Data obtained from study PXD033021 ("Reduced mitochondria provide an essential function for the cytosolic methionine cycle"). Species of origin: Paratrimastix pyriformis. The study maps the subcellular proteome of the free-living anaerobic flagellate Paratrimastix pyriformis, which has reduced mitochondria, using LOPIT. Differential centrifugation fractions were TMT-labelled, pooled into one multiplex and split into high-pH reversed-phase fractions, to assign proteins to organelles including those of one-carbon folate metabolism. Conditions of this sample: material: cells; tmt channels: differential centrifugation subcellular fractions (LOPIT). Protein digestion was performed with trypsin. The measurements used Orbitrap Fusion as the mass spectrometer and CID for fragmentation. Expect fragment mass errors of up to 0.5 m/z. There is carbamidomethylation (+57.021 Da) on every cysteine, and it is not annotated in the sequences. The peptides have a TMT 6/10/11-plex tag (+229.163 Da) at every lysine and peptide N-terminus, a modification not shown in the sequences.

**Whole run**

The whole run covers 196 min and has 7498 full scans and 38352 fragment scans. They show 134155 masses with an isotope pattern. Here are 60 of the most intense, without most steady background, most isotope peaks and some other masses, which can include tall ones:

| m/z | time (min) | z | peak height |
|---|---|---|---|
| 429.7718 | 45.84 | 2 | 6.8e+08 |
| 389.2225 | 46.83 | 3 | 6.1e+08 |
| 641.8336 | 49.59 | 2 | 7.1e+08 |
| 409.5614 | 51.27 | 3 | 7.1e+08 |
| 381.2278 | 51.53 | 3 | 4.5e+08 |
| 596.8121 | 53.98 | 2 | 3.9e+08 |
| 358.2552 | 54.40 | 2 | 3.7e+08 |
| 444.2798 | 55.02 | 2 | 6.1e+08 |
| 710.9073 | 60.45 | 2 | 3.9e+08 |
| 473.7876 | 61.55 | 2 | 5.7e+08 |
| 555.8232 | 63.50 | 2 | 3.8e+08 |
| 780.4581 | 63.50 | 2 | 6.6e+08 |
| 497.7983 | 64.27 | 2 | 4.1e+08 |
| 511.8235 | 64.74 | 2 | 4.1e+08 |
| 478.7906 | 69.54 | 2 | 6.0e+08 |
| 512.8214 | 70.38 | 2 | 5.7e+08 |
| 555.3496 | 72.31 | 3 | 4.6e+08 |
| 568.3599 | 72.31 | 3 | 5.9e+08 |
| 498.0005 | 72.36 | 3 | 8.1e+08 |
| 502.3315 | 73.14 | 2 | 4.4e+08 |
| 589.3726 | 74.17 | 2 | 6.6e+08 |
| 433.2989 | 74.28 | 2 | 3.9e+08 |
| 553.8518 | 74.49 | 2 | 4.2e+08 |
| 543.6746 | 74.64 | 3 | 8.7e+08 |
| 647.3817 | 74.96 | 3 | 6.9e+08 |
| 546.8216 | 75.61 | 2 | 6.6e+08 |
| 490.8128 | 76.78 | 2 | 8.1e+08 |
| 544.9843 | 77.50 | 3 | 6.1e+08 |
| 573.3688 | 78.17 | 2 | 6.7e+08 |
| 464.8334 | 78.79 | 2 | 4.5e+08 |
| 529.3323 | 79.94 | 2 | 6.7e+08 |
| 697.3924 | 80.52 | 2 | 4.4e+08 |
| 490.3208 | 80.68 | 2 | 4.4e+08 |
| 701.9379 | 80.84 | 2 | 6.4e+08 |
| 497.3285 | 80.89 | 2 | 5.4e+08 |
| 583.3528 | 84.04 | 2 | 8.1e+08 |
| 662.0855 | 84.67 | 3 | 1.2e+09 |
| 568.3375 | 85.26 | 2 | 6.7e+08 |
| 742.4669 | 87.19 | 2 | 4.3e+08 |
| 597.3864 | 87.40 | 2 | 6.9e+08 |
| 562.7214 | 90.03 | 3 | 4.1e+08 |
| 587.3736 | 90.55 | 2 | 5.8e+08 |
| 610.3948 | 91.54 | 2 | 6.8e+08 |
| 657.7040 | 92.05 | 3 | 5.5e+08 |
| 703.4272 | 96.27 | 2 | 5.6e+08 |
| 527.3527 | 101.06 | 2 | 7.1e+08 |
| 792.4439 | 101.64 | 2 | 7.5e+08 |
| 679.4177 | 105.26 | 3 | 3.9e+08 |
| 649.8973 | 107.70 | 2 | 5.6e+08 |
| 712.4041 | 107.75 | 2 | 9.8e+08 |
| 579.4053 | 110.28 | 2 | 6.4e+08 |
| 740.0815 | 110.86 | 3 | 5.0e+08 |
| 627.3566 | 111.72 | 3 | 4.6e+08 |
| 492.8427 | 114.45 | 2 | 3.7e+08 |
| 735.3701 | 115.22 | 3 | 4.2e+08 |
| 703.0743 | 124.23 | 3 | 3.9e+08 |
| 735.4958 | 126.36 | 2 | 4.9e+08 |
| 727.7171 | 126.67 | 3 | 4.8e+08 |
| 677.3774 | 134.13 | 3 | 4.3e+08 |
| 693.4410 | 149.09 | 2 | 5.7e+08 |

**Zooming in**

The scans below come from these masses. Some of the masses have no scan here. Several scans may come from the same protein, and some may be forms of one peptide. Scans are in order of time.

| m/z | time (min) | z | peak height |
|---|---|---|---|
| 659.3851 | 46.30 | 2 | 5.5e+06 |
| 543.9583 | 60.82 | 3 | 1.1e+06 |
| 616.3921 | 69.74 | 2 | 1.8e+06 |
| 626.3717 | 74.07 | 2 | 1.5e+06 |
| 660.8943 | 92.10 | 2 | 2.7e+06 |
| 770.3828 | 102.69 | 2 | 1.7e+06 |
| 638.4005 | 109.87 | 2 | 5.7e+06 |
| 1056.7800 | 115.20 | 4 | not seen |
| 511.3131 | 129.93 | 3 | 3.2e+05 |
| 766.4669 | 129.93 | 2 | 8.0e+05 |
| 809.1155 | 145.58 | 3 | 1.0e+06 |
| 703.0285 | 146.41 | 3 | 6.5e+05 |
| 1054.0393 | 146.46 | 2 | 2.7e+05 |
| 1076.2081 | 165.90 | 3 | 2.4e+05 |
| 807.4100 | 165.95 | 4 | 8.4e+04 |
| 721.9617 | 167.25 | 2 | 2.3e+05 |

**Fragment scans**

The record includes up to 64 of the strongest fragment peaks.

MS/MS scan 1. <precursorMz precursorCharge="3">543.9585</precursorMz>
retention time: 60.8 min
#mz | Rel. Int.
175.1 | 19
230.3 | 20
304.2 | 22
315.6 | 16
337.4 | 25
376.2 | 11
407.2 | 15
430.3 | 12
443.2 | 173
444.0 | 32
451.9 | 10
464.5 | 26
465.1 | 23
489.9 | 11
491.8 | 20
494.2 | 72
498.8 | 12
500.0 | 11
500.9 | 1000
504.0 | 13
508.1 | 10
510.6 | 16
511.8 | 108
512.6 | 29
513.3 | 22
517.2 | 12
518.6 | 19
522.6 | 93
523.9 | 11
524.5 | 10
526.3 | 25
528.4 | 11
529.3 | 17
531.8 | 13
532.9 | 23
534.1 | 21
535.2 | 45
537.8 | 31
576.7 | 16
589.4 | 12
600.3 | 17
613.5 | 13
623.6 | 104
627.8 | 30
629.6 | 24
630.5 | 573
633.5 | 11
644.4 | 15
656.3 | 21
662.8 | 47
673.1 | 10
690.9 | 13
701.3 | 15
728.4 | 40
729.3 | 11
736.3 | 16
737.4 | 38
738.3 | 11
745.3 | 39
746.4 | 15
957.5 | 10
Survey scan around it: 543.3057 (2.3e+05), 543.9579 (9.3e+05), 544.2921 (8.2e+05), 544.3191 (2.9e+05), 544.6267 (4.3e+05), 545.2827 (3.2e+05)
Peak assignments: y6 630.5, y7 +D 745.3, b4^2 337.4, b6^2 +PD 443.2, b7^2 +D 500.9, b11^2 662.8, b4-17 656.3, y7 iso1 746.4
Putative IDs:
1) ISSRPDDPGVAMR (prob. 99%)
Source protein: Serine/threonine-protein phosphatase (PAPYR_3750, A0ABQ8UTG4)

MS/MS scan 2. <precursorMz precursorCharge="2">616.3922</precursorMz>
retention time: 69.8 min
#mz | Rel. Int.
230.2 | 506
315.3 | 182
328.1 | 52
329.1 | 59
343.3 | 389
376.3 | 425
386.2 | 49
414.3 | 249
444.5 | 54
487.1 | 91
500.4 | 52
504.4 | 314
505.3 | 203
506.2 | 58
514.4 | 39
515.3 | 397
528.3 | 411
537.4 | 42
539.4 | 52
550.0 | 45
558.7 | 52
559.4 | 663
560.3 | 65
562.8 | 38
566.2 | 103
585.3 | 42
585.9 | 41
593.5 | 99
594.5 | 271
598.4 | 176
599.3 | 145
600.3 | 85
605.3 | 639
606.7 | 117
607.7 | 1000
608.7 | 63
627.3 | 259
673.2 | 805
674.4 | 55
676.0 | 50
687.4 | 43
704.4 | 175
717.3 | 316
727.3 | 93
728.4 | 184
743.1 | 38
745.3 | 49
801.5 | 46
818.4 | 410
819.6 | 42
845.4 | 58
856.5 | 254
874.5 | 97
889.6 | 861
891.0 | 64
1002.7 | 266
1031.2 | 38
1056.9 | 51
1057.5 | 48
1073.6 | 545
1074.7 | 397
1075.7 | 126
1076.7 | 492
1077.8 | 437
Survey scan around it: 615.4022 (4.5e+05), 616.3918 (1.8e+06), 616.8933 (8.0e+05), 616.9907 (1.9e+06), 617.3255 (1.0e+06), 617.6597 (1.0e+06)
Peak assignments: y1 +K 376.3, y2 +Q 504.4, y3 +T 605.3, y4 +V 704.4, y5 +N 818.4, y6 +A 889.6, b1 +L 343.3, b2 +A 414.3, b3 +N 528.3, b4 +V 627.3, b5 +T 728.4, b6 +Q 856.5, y4-17 687.4, y5-17 801.5, a1 315.3, a2 386.2, a3 500.4, prec-18^2 607.7, y5 iso1 819.6
Putative IDs:
1) LANVTQK (prob. 99%)
Source protein: Syntaxin 5 (PAPYR_2339, A0ABQ8USI1)

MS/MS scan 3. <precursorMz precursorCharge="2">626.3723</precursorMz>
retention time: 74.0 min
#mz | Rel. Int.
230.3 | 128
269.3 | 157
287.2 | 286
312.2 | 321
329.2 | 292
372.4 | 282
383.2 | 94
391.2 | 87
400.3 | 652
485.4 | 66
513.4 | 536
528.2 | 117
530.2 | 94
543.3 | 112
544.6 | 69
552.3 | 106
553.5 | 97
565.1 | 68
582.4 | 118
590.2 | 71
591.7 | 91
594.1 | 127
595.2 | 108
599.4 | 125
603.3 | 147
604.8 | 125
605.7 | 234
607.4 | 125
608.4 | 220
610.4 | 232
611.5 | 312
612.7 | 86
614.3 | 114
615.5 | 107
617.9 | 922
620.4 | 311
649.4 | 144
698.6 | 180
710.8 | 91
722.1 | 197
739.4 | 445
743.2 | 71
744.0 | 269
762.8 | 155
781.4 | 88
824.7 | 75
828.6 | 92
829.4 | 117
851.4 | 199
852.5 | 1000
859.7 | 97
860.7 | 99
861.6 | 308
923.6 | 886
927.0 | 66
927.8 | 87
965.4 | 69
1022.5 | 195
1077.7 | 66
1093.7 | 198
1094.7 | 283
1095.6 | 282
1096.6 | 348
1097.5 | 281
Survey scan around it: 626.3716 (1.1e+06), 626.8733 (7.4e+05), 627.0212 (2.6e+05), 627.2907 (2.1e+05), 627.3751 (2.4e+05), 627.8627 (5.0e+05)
Peak assignments: y3 +PGR 329.2, y6 +GAA 528.2, y8 +NP 739.4, y9 +L 852.5, b1 +G 287.2, b3 +LL 513.4, b6 +NPG 781.4, b8 +AA 923.6, b10 +PG 1077.7, y3-17 312.2, b4-17 610.4, a2 372.4, a3 485.4, a4 599.4, a7 824.7, y4 or b2 400.3, prec-18^2 617.9
Putative IDs:
1) GLLNPGAAPGR (prob. 99%)
Source protein: Serine/threonine-protein phosphatase (PAPYR_3750, A0ABQ8UTG4)

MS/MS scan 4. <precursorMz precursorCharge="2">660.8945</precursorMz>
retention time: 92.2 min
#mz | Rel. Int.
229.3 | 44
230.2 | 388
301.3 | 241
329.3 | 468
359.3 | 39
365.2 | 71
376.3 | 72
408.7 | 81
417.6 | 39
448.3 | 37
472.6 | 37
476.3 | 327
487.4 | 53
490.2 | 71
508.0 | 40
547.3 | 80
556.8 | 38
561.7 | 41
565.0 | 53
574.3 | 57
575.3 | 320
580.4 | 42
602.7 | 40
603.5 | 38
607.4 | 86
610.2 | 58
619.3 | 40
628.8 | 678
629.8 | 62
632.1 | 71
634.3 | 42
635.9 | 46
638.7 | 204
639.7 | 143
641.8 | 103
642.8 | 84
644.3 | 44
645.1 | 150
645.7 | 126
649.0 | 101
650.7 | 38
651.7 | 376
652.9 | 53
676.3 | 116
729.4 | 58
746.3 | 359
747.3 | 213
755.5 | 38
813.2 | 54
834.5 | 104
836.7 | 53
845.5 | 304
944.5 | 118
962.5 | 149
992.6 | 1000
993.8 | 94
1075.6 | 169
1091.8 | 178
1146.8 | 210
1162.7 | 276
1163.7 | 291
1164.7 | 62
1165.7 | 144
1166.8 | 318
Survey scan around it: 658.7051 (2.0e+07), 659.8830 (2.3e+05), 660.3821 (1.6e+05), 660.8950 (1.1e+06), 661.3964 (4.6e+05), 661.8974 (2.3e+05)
Peak assignments: y3 +IAR 359.3, y4 +Q 487.4, y5 +S 574.3, y7 +TA 746.3, y8 +V 845.5, y9 +F 992.6, b1 +V 329.3, b2 +F 476.3, b3 +V 575.3, b4 +T 676.3, b6 +AS 834.5, b7 +Q 962.5, b8 +I 1075.6, b9 +A 1146.8, y2-17 229.3, b7-18 944.5, a1 301.3, a2 448.3, a3 547.3, prec-18^2 651.7, y9 iso1 993.8
Putative IDs:
1) VFVTASQIAR (prob. 99%)
Source protein: Syntaxin 5 (PAPYR_2339, A0ABQ8USI1)

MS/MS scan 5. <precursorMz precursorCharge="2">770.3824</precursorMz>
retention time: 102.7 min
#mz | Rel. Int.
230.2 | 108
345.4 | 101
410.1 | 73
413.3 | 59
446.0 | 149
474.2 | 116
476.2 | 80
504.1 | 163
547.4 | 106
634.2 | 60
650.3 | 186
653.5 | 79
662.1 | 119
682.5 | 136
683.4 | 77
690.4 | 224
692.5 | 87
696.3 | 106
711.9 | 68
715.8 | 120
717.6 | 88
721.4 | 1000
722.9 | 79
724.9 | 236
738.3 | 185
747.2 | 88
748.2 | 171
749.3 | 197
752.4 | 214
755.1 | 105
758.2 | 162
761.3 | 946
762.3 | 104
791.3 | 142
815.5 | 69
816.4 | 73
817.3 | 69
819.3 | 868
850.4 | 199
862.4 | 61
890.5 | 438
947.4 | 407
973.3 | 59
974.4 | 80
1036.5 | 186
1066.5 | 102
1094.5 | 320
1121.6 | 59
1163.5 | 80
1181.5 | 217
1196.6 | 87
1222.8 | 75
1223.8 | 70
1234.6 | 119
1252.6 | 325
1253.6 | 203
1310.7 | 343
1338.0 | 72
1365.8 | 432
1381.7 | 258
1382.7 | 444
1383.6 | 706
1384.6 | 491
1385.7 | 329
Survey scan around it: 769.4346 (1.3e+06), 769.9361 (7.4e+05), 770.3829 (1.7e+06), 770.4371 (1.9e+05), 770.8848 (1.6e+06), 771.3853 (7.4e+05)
Peak assignments: y6 650.3, y7 +A 721.4, y8 +E 850.4, y9 +W 1036.5, y10 +C 1196.6, y11 +G 1253.6, b3 +GGC 504.1, b4 +W 690.4, b5 +E 819.3, b6 +A 890.5, b7 +G 947.4, b8 +F 1094.5, b9 +S 1181.5, b10 +A 1252.6, b11 +L 1365.8, b9-18 1163.5, b10-18 1234.6, a3 476.2, a6 862.4, a8 1066.5, prec-18^2 761.3
Putative IDs:
1) GGCWEAGFSALR (prob. 99%)
Source protein: Uncharacterized protein (PAPYR_4159, A0ABQ8UP12)

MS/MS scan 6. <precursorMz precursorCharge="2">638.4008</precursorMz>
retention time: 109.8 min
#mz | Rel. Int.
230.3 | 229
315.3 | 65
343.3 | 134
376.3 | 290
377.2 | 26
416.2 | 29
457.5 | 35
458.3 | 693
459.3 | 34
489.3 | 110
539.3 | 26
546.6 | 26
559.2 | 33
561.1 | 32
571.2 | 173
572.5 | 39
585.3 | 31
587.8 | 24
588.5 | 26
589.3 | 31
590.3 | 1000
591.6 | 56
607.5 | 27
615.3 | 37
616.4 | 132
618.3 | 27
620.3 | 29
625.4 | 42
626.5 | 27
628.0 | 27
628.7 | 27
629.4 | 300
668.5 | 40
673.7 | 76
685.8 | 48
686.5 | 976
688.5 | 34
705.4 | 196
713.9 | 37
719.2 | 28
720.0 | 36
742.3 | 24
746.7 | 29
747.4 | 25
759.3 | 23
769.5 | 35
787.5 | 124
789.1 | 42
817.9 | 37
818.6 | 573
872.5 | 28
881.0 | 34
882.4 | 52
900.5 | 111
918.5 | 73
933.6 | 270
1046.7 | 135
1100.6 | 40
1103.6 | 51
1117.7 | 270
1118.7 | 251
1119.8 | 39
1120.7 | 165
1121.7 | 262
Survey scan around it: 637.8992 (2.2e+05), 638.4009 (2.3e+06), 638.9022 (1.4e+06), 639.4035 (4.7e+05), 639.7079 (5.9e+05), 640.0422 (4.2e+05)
Peak assignments: y1 +K 376.3, y2 +L 489.3, y3 +T 590.3, y4 +D 705.4, y5 +L 818.6, y6 +D 933.6, b1 +L 343.3, b2 +D 458.3, b3 +L 571.2, b4 +D 686.5, b5 +T 787.5, b6 +L 900.5, y4-17 688.5, b4-18 668.5, b5-18 769.5, a1 315.3, prec-18^2 629.4, y1 iso1 377.2, b2 iso1 459.3
Putative IDs:
1) LDLDTLK (prob. 99%)
Source protein: Syntaxin 5 (PAPYR_2339, A0ABQ8USI1)

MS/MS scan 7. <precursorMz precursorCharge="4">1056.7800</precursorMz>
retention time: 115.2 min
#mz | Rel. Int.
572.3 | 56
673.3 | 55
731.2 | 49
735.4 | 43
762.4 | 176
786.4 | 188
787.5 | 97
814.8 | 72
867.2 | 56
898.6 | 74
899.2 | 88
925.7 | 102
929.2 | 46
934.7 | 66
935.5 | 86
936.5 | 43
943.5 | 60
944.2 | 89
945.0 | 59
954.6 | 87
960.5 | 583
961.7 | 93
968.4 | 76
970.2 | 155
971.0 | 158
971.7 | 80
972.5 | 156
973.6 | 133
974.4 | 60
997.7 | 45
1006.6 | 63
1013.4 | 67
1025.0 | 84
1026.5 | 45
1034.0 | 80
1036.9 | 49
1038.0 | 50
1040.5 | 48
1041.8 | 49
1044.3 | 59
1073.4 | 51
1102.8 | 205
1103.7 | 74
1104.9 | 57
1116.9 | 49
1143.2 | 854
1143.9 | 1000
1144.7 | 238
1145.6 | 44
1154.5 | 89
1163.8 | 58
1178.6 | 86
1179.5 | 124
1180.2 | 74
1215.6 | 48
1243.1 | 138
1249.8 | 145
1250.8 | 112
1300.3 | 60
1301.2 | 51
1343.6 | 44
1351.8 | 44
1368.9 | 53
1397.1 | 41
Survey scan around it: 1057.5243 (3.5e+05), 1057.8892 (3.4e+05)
Peak assignments: y7 1006.6, y18^2 1143.2, y19^2 +A 1178.6, y21^2 +GA 1243.1, y22^2 +D 1300.3, b3 +DNL 572.3, b4 +T 673.3, b5 +L 786.4, b6 +W 972.5, b19^2 1102.8, b6-18 954.6, y18^3 or b11^2 762.4, b5 iso1 787.5
Putative IDs:
1) DNLTLWTSDM[Oxidation]TTDGAAPAPQAAGEEKAEEVSGEK isolated at M+1 (prob. 90%)
Source protein: 14-3-3 protein epsilon (PAPYR_2795, A0ABQ8UP39)

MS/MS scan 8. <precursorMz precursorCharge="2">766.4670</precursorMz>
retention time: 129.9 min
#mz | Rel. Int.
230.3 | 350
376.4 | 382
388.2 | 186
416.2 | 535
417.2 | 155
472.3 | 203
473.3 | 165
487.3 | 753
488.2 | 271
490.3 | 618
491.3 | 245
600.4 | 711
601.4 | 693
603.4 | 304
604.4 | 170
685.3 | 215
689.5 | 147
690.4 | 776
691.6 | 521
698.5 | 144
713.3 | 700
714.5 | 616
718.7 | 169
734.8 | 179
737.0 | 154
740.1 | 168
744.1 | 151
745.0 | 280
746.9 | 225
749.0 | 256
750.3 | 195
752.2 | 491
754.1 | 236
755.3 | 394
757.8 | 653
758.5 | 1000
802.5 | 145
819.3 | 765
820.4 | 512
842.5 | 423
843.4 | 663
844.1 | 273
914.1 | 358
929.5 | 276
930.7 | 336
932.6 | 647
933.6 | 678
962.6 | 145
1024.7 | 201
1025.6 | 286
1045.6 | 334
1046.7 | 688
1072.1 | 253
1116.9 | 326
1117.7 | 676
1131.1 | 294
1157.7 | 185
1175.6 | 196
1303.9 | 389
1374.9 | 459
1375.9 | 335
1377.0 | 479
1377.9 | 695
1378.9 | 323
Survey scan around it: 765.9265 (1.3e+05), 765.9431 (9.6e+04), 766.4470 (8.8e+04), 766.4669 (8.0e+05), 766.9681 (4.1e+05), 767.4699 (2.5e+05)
Peak assignments: y1 +K 376.4, y2 +N 490.3, y3 +I 603.4, y4 +S 690.4, y5 +E 819.3, y6 +L 932.6, y7 +L 1045.6, b1 +W 416.2, b2 +A 487.3, b3 +L 600.4, b4 +L 713.3, b5 +E 842.5, b6 +S 929.5, y2-18 472.3, y5-17 802.5, a1 388.2, prec-18^2 757.8, b1 iso1 417.2, b2 iso1 488.2, y2 iso1 491.3, y5 iso1 820.4
Putative IDs:
1) WALLESINK (prob. 99%)
Source protein: Serine/threonine-protein phosphatase (PAPYR_3750, A0ABQ8UTG4)

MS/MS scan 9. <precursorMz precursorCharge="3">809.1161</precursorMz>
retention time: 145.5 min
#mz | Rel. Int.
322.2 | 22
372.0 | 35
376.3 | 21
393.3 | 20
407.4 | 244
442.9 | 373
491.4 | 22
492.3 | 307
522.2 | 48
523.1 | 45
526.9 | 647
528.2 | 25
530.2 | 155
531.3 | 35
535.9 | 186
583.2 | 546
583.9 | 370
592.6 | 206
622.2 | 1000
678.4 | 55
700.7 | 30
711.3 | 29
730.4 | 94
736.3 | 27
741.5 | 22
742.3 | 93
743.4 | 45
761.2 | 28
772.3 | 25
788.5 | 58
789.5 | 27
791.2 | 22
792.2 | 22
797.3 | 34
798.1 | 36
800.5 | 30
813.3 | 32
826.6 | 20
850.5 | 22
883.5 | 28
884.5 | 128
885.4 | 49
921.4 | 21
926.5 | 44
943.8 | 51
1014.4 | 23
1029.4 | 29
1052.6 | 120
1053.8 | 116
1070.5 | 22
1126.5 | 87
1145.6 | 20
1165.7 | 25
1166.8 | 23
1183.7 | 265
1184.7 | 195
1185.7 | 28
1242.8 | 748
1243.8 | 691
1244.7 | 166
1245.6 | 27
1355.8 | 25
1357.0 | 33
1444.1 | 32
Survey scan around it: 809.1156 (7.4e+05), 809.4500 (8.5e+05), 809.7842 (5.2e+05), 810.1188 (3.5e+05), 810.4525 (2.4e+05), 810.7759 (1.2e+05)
Peak assignments: y2 +FR 322.2, y3 +A 393.3, y4 +E 522.2, y6 +TL 736.3, y10 1145.6, y11 +P 1242.8, y11^2 622.2, y12 +L 1355.8, y12^2 678.4, b4 530.2, b6 +PD 742.3, b7 +A 813.3, b7^2 407.4, b8 +A 884.5, b8^2 442.9, b9^2 +V 492.3, b10 +S 1070.5, b10^2 535.9, b11 +L 1183.7, b11^2 592.6, b21^2 1126.5, y3-17 376.3, b11-18 1165.7, b11-18^2 583.2, b20^2 or b10-18 1052.6, b4 iso1 531.3, b6 iso1 743.4, b8 iso1 885.4, b11-18 iso1 1166.8, b11 iso1 1184.7, y11 iso1 1243.8
Putative IDs:
1) GTAAPDAAVSLPPQLATLEAFR (prob. 99%)
Source protein: Uncharacterized protein (PAPYR_4159, A0ABQ8UP12)

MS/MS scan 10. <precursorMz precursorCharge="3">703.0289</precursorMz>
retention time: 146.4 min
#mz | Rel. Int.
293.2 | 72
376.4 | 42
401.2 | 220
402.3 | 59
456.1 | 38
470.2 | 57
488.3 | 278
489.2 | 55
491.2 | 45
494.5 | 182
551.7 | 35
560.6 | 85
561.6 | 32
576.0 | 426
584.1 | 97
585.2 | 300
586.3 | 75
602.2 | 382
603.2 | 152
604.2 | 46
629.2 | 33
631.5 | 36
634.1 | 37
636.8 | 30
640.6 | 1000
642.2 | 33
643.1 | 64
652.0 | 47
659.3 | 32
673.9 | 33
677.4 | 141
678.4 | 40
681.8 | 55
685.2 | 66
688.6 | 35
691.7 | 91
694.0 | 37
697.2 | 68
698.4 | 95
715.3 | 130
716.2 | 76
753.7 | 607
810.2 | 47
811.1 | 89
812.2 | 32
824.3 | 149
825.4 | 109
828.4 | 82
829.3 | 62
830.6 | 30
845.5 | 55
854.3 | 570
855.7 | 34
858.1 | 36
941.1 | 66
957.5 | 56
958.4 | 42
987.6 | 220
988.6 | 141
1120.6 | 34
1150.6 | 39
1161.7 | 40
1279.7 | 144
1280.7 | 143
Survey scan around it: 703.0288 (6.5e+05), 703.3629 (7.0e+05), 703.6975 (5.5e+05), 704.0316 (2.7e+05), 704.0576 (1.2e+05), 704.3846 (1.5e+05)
Peak assignments: y3 +PER 401.2, y4 +S 488.3, y5 +N 602.2, y6 +L 715.3, y7 +I 828.4, y8 +E 957.5, y9 +Y 1120.6, y9^2 560.6, y10^2 +Y 642.2, b2 +NF 491.2, b4 +SV 677.4, b5 +F 824.3, b6 +Y 987.6, b6^2 494.5, b7 +Y 1150.6, b7^2 576.0, b8 +E 1279.7, b8^2 640.6, b10^2 +IL 753.7, b12^2 +NS 854.3, y5-18 584.1, y5-17 585.2, y6-17 698.4, b4-18 659.3, y3 iso1 402.3, y4 iso1 489.2, y5-17 iso1 586.3, y5 iso1 603.2, b4 iso1 678.4, y6 iso1 716.2, y8 iso1 958.4, b6 iso1 988.6, b8 iso1 1280.7
Putative IDs:
1) NFSVFYYEILNSPER (prob. 99%)
Source protein: 14-3-3 protein epsilon (PAPYR_2795, A0ABQ8UP39)

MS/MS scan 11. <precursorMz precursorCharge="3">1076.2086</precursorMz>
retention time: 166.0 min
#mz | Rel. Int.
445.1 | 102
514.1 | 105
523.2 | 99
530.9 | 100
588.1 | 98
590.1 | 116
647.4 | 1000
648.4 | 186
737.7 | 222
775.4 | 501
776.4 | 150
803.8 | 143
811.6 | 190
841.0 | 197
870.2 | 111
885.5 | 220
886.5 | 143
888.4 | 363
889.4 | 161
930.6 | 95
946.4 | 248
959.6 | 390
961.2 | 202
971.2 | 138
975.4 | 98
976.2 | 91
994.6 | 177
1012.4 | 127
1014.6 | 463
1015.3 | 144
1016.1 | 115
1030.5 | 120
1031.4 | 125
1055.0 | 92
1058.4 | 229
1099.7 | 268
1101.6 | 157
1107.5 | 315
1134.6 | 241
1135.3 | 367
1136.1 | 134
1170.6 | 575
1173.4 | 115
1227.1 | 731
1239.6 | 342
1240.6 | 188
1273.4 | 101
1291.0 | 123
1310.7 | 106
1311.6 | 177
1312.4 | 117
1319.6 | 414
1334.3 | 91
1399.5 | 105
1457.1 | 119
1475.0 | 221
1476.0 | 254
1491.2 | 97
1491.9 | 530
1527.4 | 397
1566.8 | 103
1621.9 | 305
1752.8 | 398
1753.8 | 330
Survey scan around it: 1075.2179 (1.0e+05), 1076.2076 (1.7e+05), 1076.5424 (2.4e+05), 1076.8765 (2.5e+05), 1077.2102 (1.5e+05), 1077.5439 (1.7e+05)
Peak assignments: y5 590.1, y6 +G 647.4, y7 +Q 775.4, y8 +L 888.4, y8^2 445.1, y9 +A 959.6, y10 +A 1030.5, y11 +A 1101.6, y14 +PYL 1475.0, y15^2 +M 803.8, y18^2 +EGV 946.4, y19^2 +P 994.6, y22^2 +GPA 1107.5, b7 885.5, b8 +E 1014.6, b11 +GPA 1239.6, b15 1621.9, b15^2 811.6, b16 +M 1752.8, b21^2 1134.6, b23^2 +AL 1227.1, b24^2 +Q 1291.0, b25^2 +G 1319.6, b26^2 +C 1399.5, b28^2 +IA 1491.2, y6 iso1 648.4, y7 iso1 776.4, b7 iso1 886.5, y8 iso1 889.4, b11 iso1 1240.6, y14 iso1 1476.0, b16 iso1 1753.8
Putative IDs:
1) EDGTGPVEGPAPEGVMPYLAAALQGCIAAR (prob. 90%)
Source protein: Uncharacterized protein (PAPYR_4159, A0ABQ8UP12)

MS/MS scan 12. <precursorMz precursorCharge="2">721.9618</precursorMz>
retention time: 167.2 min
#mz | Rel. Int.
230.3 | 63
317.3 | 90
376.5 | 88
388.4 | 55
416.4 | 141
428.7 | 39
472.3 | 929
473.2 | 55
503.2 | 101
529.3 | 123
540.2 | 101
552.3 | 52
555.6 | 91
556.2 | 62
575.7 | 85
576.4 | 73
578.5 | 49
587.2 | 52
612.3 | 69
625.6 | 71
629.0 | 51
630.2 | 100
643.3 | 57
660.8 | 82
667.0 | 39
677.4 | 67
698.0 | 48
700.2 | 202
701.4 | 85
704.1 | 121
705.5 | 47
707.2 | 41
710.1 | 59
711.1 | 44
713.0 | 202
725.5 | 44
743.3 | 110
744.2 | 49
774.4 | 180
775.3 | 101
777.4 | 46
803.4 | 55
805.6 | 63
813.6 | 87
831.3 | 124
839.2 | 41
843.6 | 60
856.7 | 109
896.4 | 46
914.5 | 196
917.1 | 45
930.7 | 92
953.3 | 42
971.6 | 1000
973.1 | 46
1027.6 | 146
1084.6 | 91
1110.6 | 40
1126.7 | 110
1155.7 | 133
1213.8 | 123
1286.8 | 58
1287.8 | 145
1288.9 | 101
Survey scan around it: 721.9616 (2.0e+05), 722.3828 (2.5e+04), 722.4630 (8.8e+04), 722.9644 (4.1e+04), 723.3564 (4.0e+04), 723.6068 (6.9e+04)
Peak assignments: y4 472.3, y5 +D 587.2, y6 +L 700.2, y7 +L 813.6, y8 +T 914.5, y9 +L 1027.6, y10 +V 1126.7, b1 +S 317.3, b2 +V 416.4, b3 +L 529.3, b4 +T 630.2, b5 +L 743.3, b6 +L 856.7, b7 +D 971.6, b8 +L 1084.6, b9 +A 1155.7, y8-18 896.4, b4-18 612.3, b5-18 725.5, prec-18^2 713.0, y4 iso1 473.2, b5 iso1 744.2
Putative IDs:
1) SVLTLLDLALR (prob. 99%)
Source protein: Uncharacterized protein (PAPYR_6113, A0ABQ8UFW2)

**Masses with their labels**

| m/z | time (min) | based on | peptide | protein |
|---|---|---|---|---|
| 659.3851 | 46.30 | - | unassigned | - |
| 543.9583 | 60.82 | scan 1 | ISSRPDDPGVAMR | Serine/threonine-protein phosphatase (A0ABQ8UTG4) |
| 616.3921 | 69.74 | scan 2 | LANVTQK | Syntaxin 5 (A0ABQ8USI1) |
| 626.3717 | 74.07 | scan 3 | GLLNPGAAPGR | Serine/threonine-protein phosphatase (A0ABQ8UTG4) |
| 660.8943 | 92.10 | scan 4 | VFVTASQIAR | Syntaxin 5 (A0ABQ8USI1) |
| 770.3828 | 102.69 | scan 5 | GGCWEAGFSALR | Uncharacterized protein (A0ABQ8UP12) |
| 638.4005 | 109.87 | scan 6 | LDLDTLK | Syntaxin 5 (A0ABQ8USI1) |
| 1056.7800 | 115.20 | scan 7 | DNLTLWTSDM[Oxidation]TTDGAAPAPQAAGEEKAEEVSGEK isolated at M+1 | 14-3-3 protein epsilon (A0ABQ8UP39) |
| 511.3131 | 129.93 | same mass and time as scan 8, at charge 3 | WALLESINK | Serine/threonine-protein phosphatase (A0ABQ8UTG4) |
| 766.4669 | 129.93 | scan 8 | WALLESINK | Serine/threonine-protein phosphatase (A0ABQ8UTG4) |
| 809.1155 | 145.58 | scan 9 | GTAAPDAAVSLPPQLATLEAFR | Uncharacterized protein (A0ABQ8UP12) |
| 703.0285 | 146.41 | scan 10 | NFSVFYYEILNSPER | 14-3-3 protein epsilon (A0ABQ8UP39) |
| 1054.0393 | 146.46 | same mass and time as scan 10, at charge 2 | NFSVFYYEILNSPER | 14-3-3 protein epsilon (A0ABQ8UP39) |
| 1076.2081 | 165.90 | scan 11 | EDGTGPVEGPAPEGVMPYLAAALQGCIAAR | Uncharacterized protein (A0ABQ8UP12) |
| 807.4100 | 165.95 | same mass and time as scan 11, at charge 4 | EDGTGPVEGPAPEGVMPYLAAALQGCIAAR | Uncharacterized protein (A0ABQ8UP12) |
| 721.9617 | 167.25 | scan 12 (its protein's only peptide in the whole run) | SVLTLLDLALR | Uncharacterized protein (A0ABQ8UFW2) (rests on one peptide) |

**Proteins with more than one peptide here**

- Scans 1, 3 and 8: 3 peptides of Serine/threonine-protein phosphatase (PAPYR_3750, A0ABQ8UTG4). These scans cover residues 46-54, 269-281 and 614-624 of its 1645 residues.
- Scans 2, 4 and 6: 3 peptides of Syntaxin 5 (PAPYR_2339, A0ABQ8USI1). These scans cover residues 41-50, 88-94 and 127-133 of its 306 residues.
- Scans 5, 9 and 11: 3 peptides of Uncharacterized protein (PAPYR_4159, A0ABQ8UP12). These scans cover residues 57-78, 473-502 and 729-740 of its 762 residues.
- Scans 7 and 10: 2 peptides of 14-3-3 protein epsilon (PAPYR_2795, A0ABQ8UP39). These scans cover residues 178-192 and 228-261 of its 266 residues.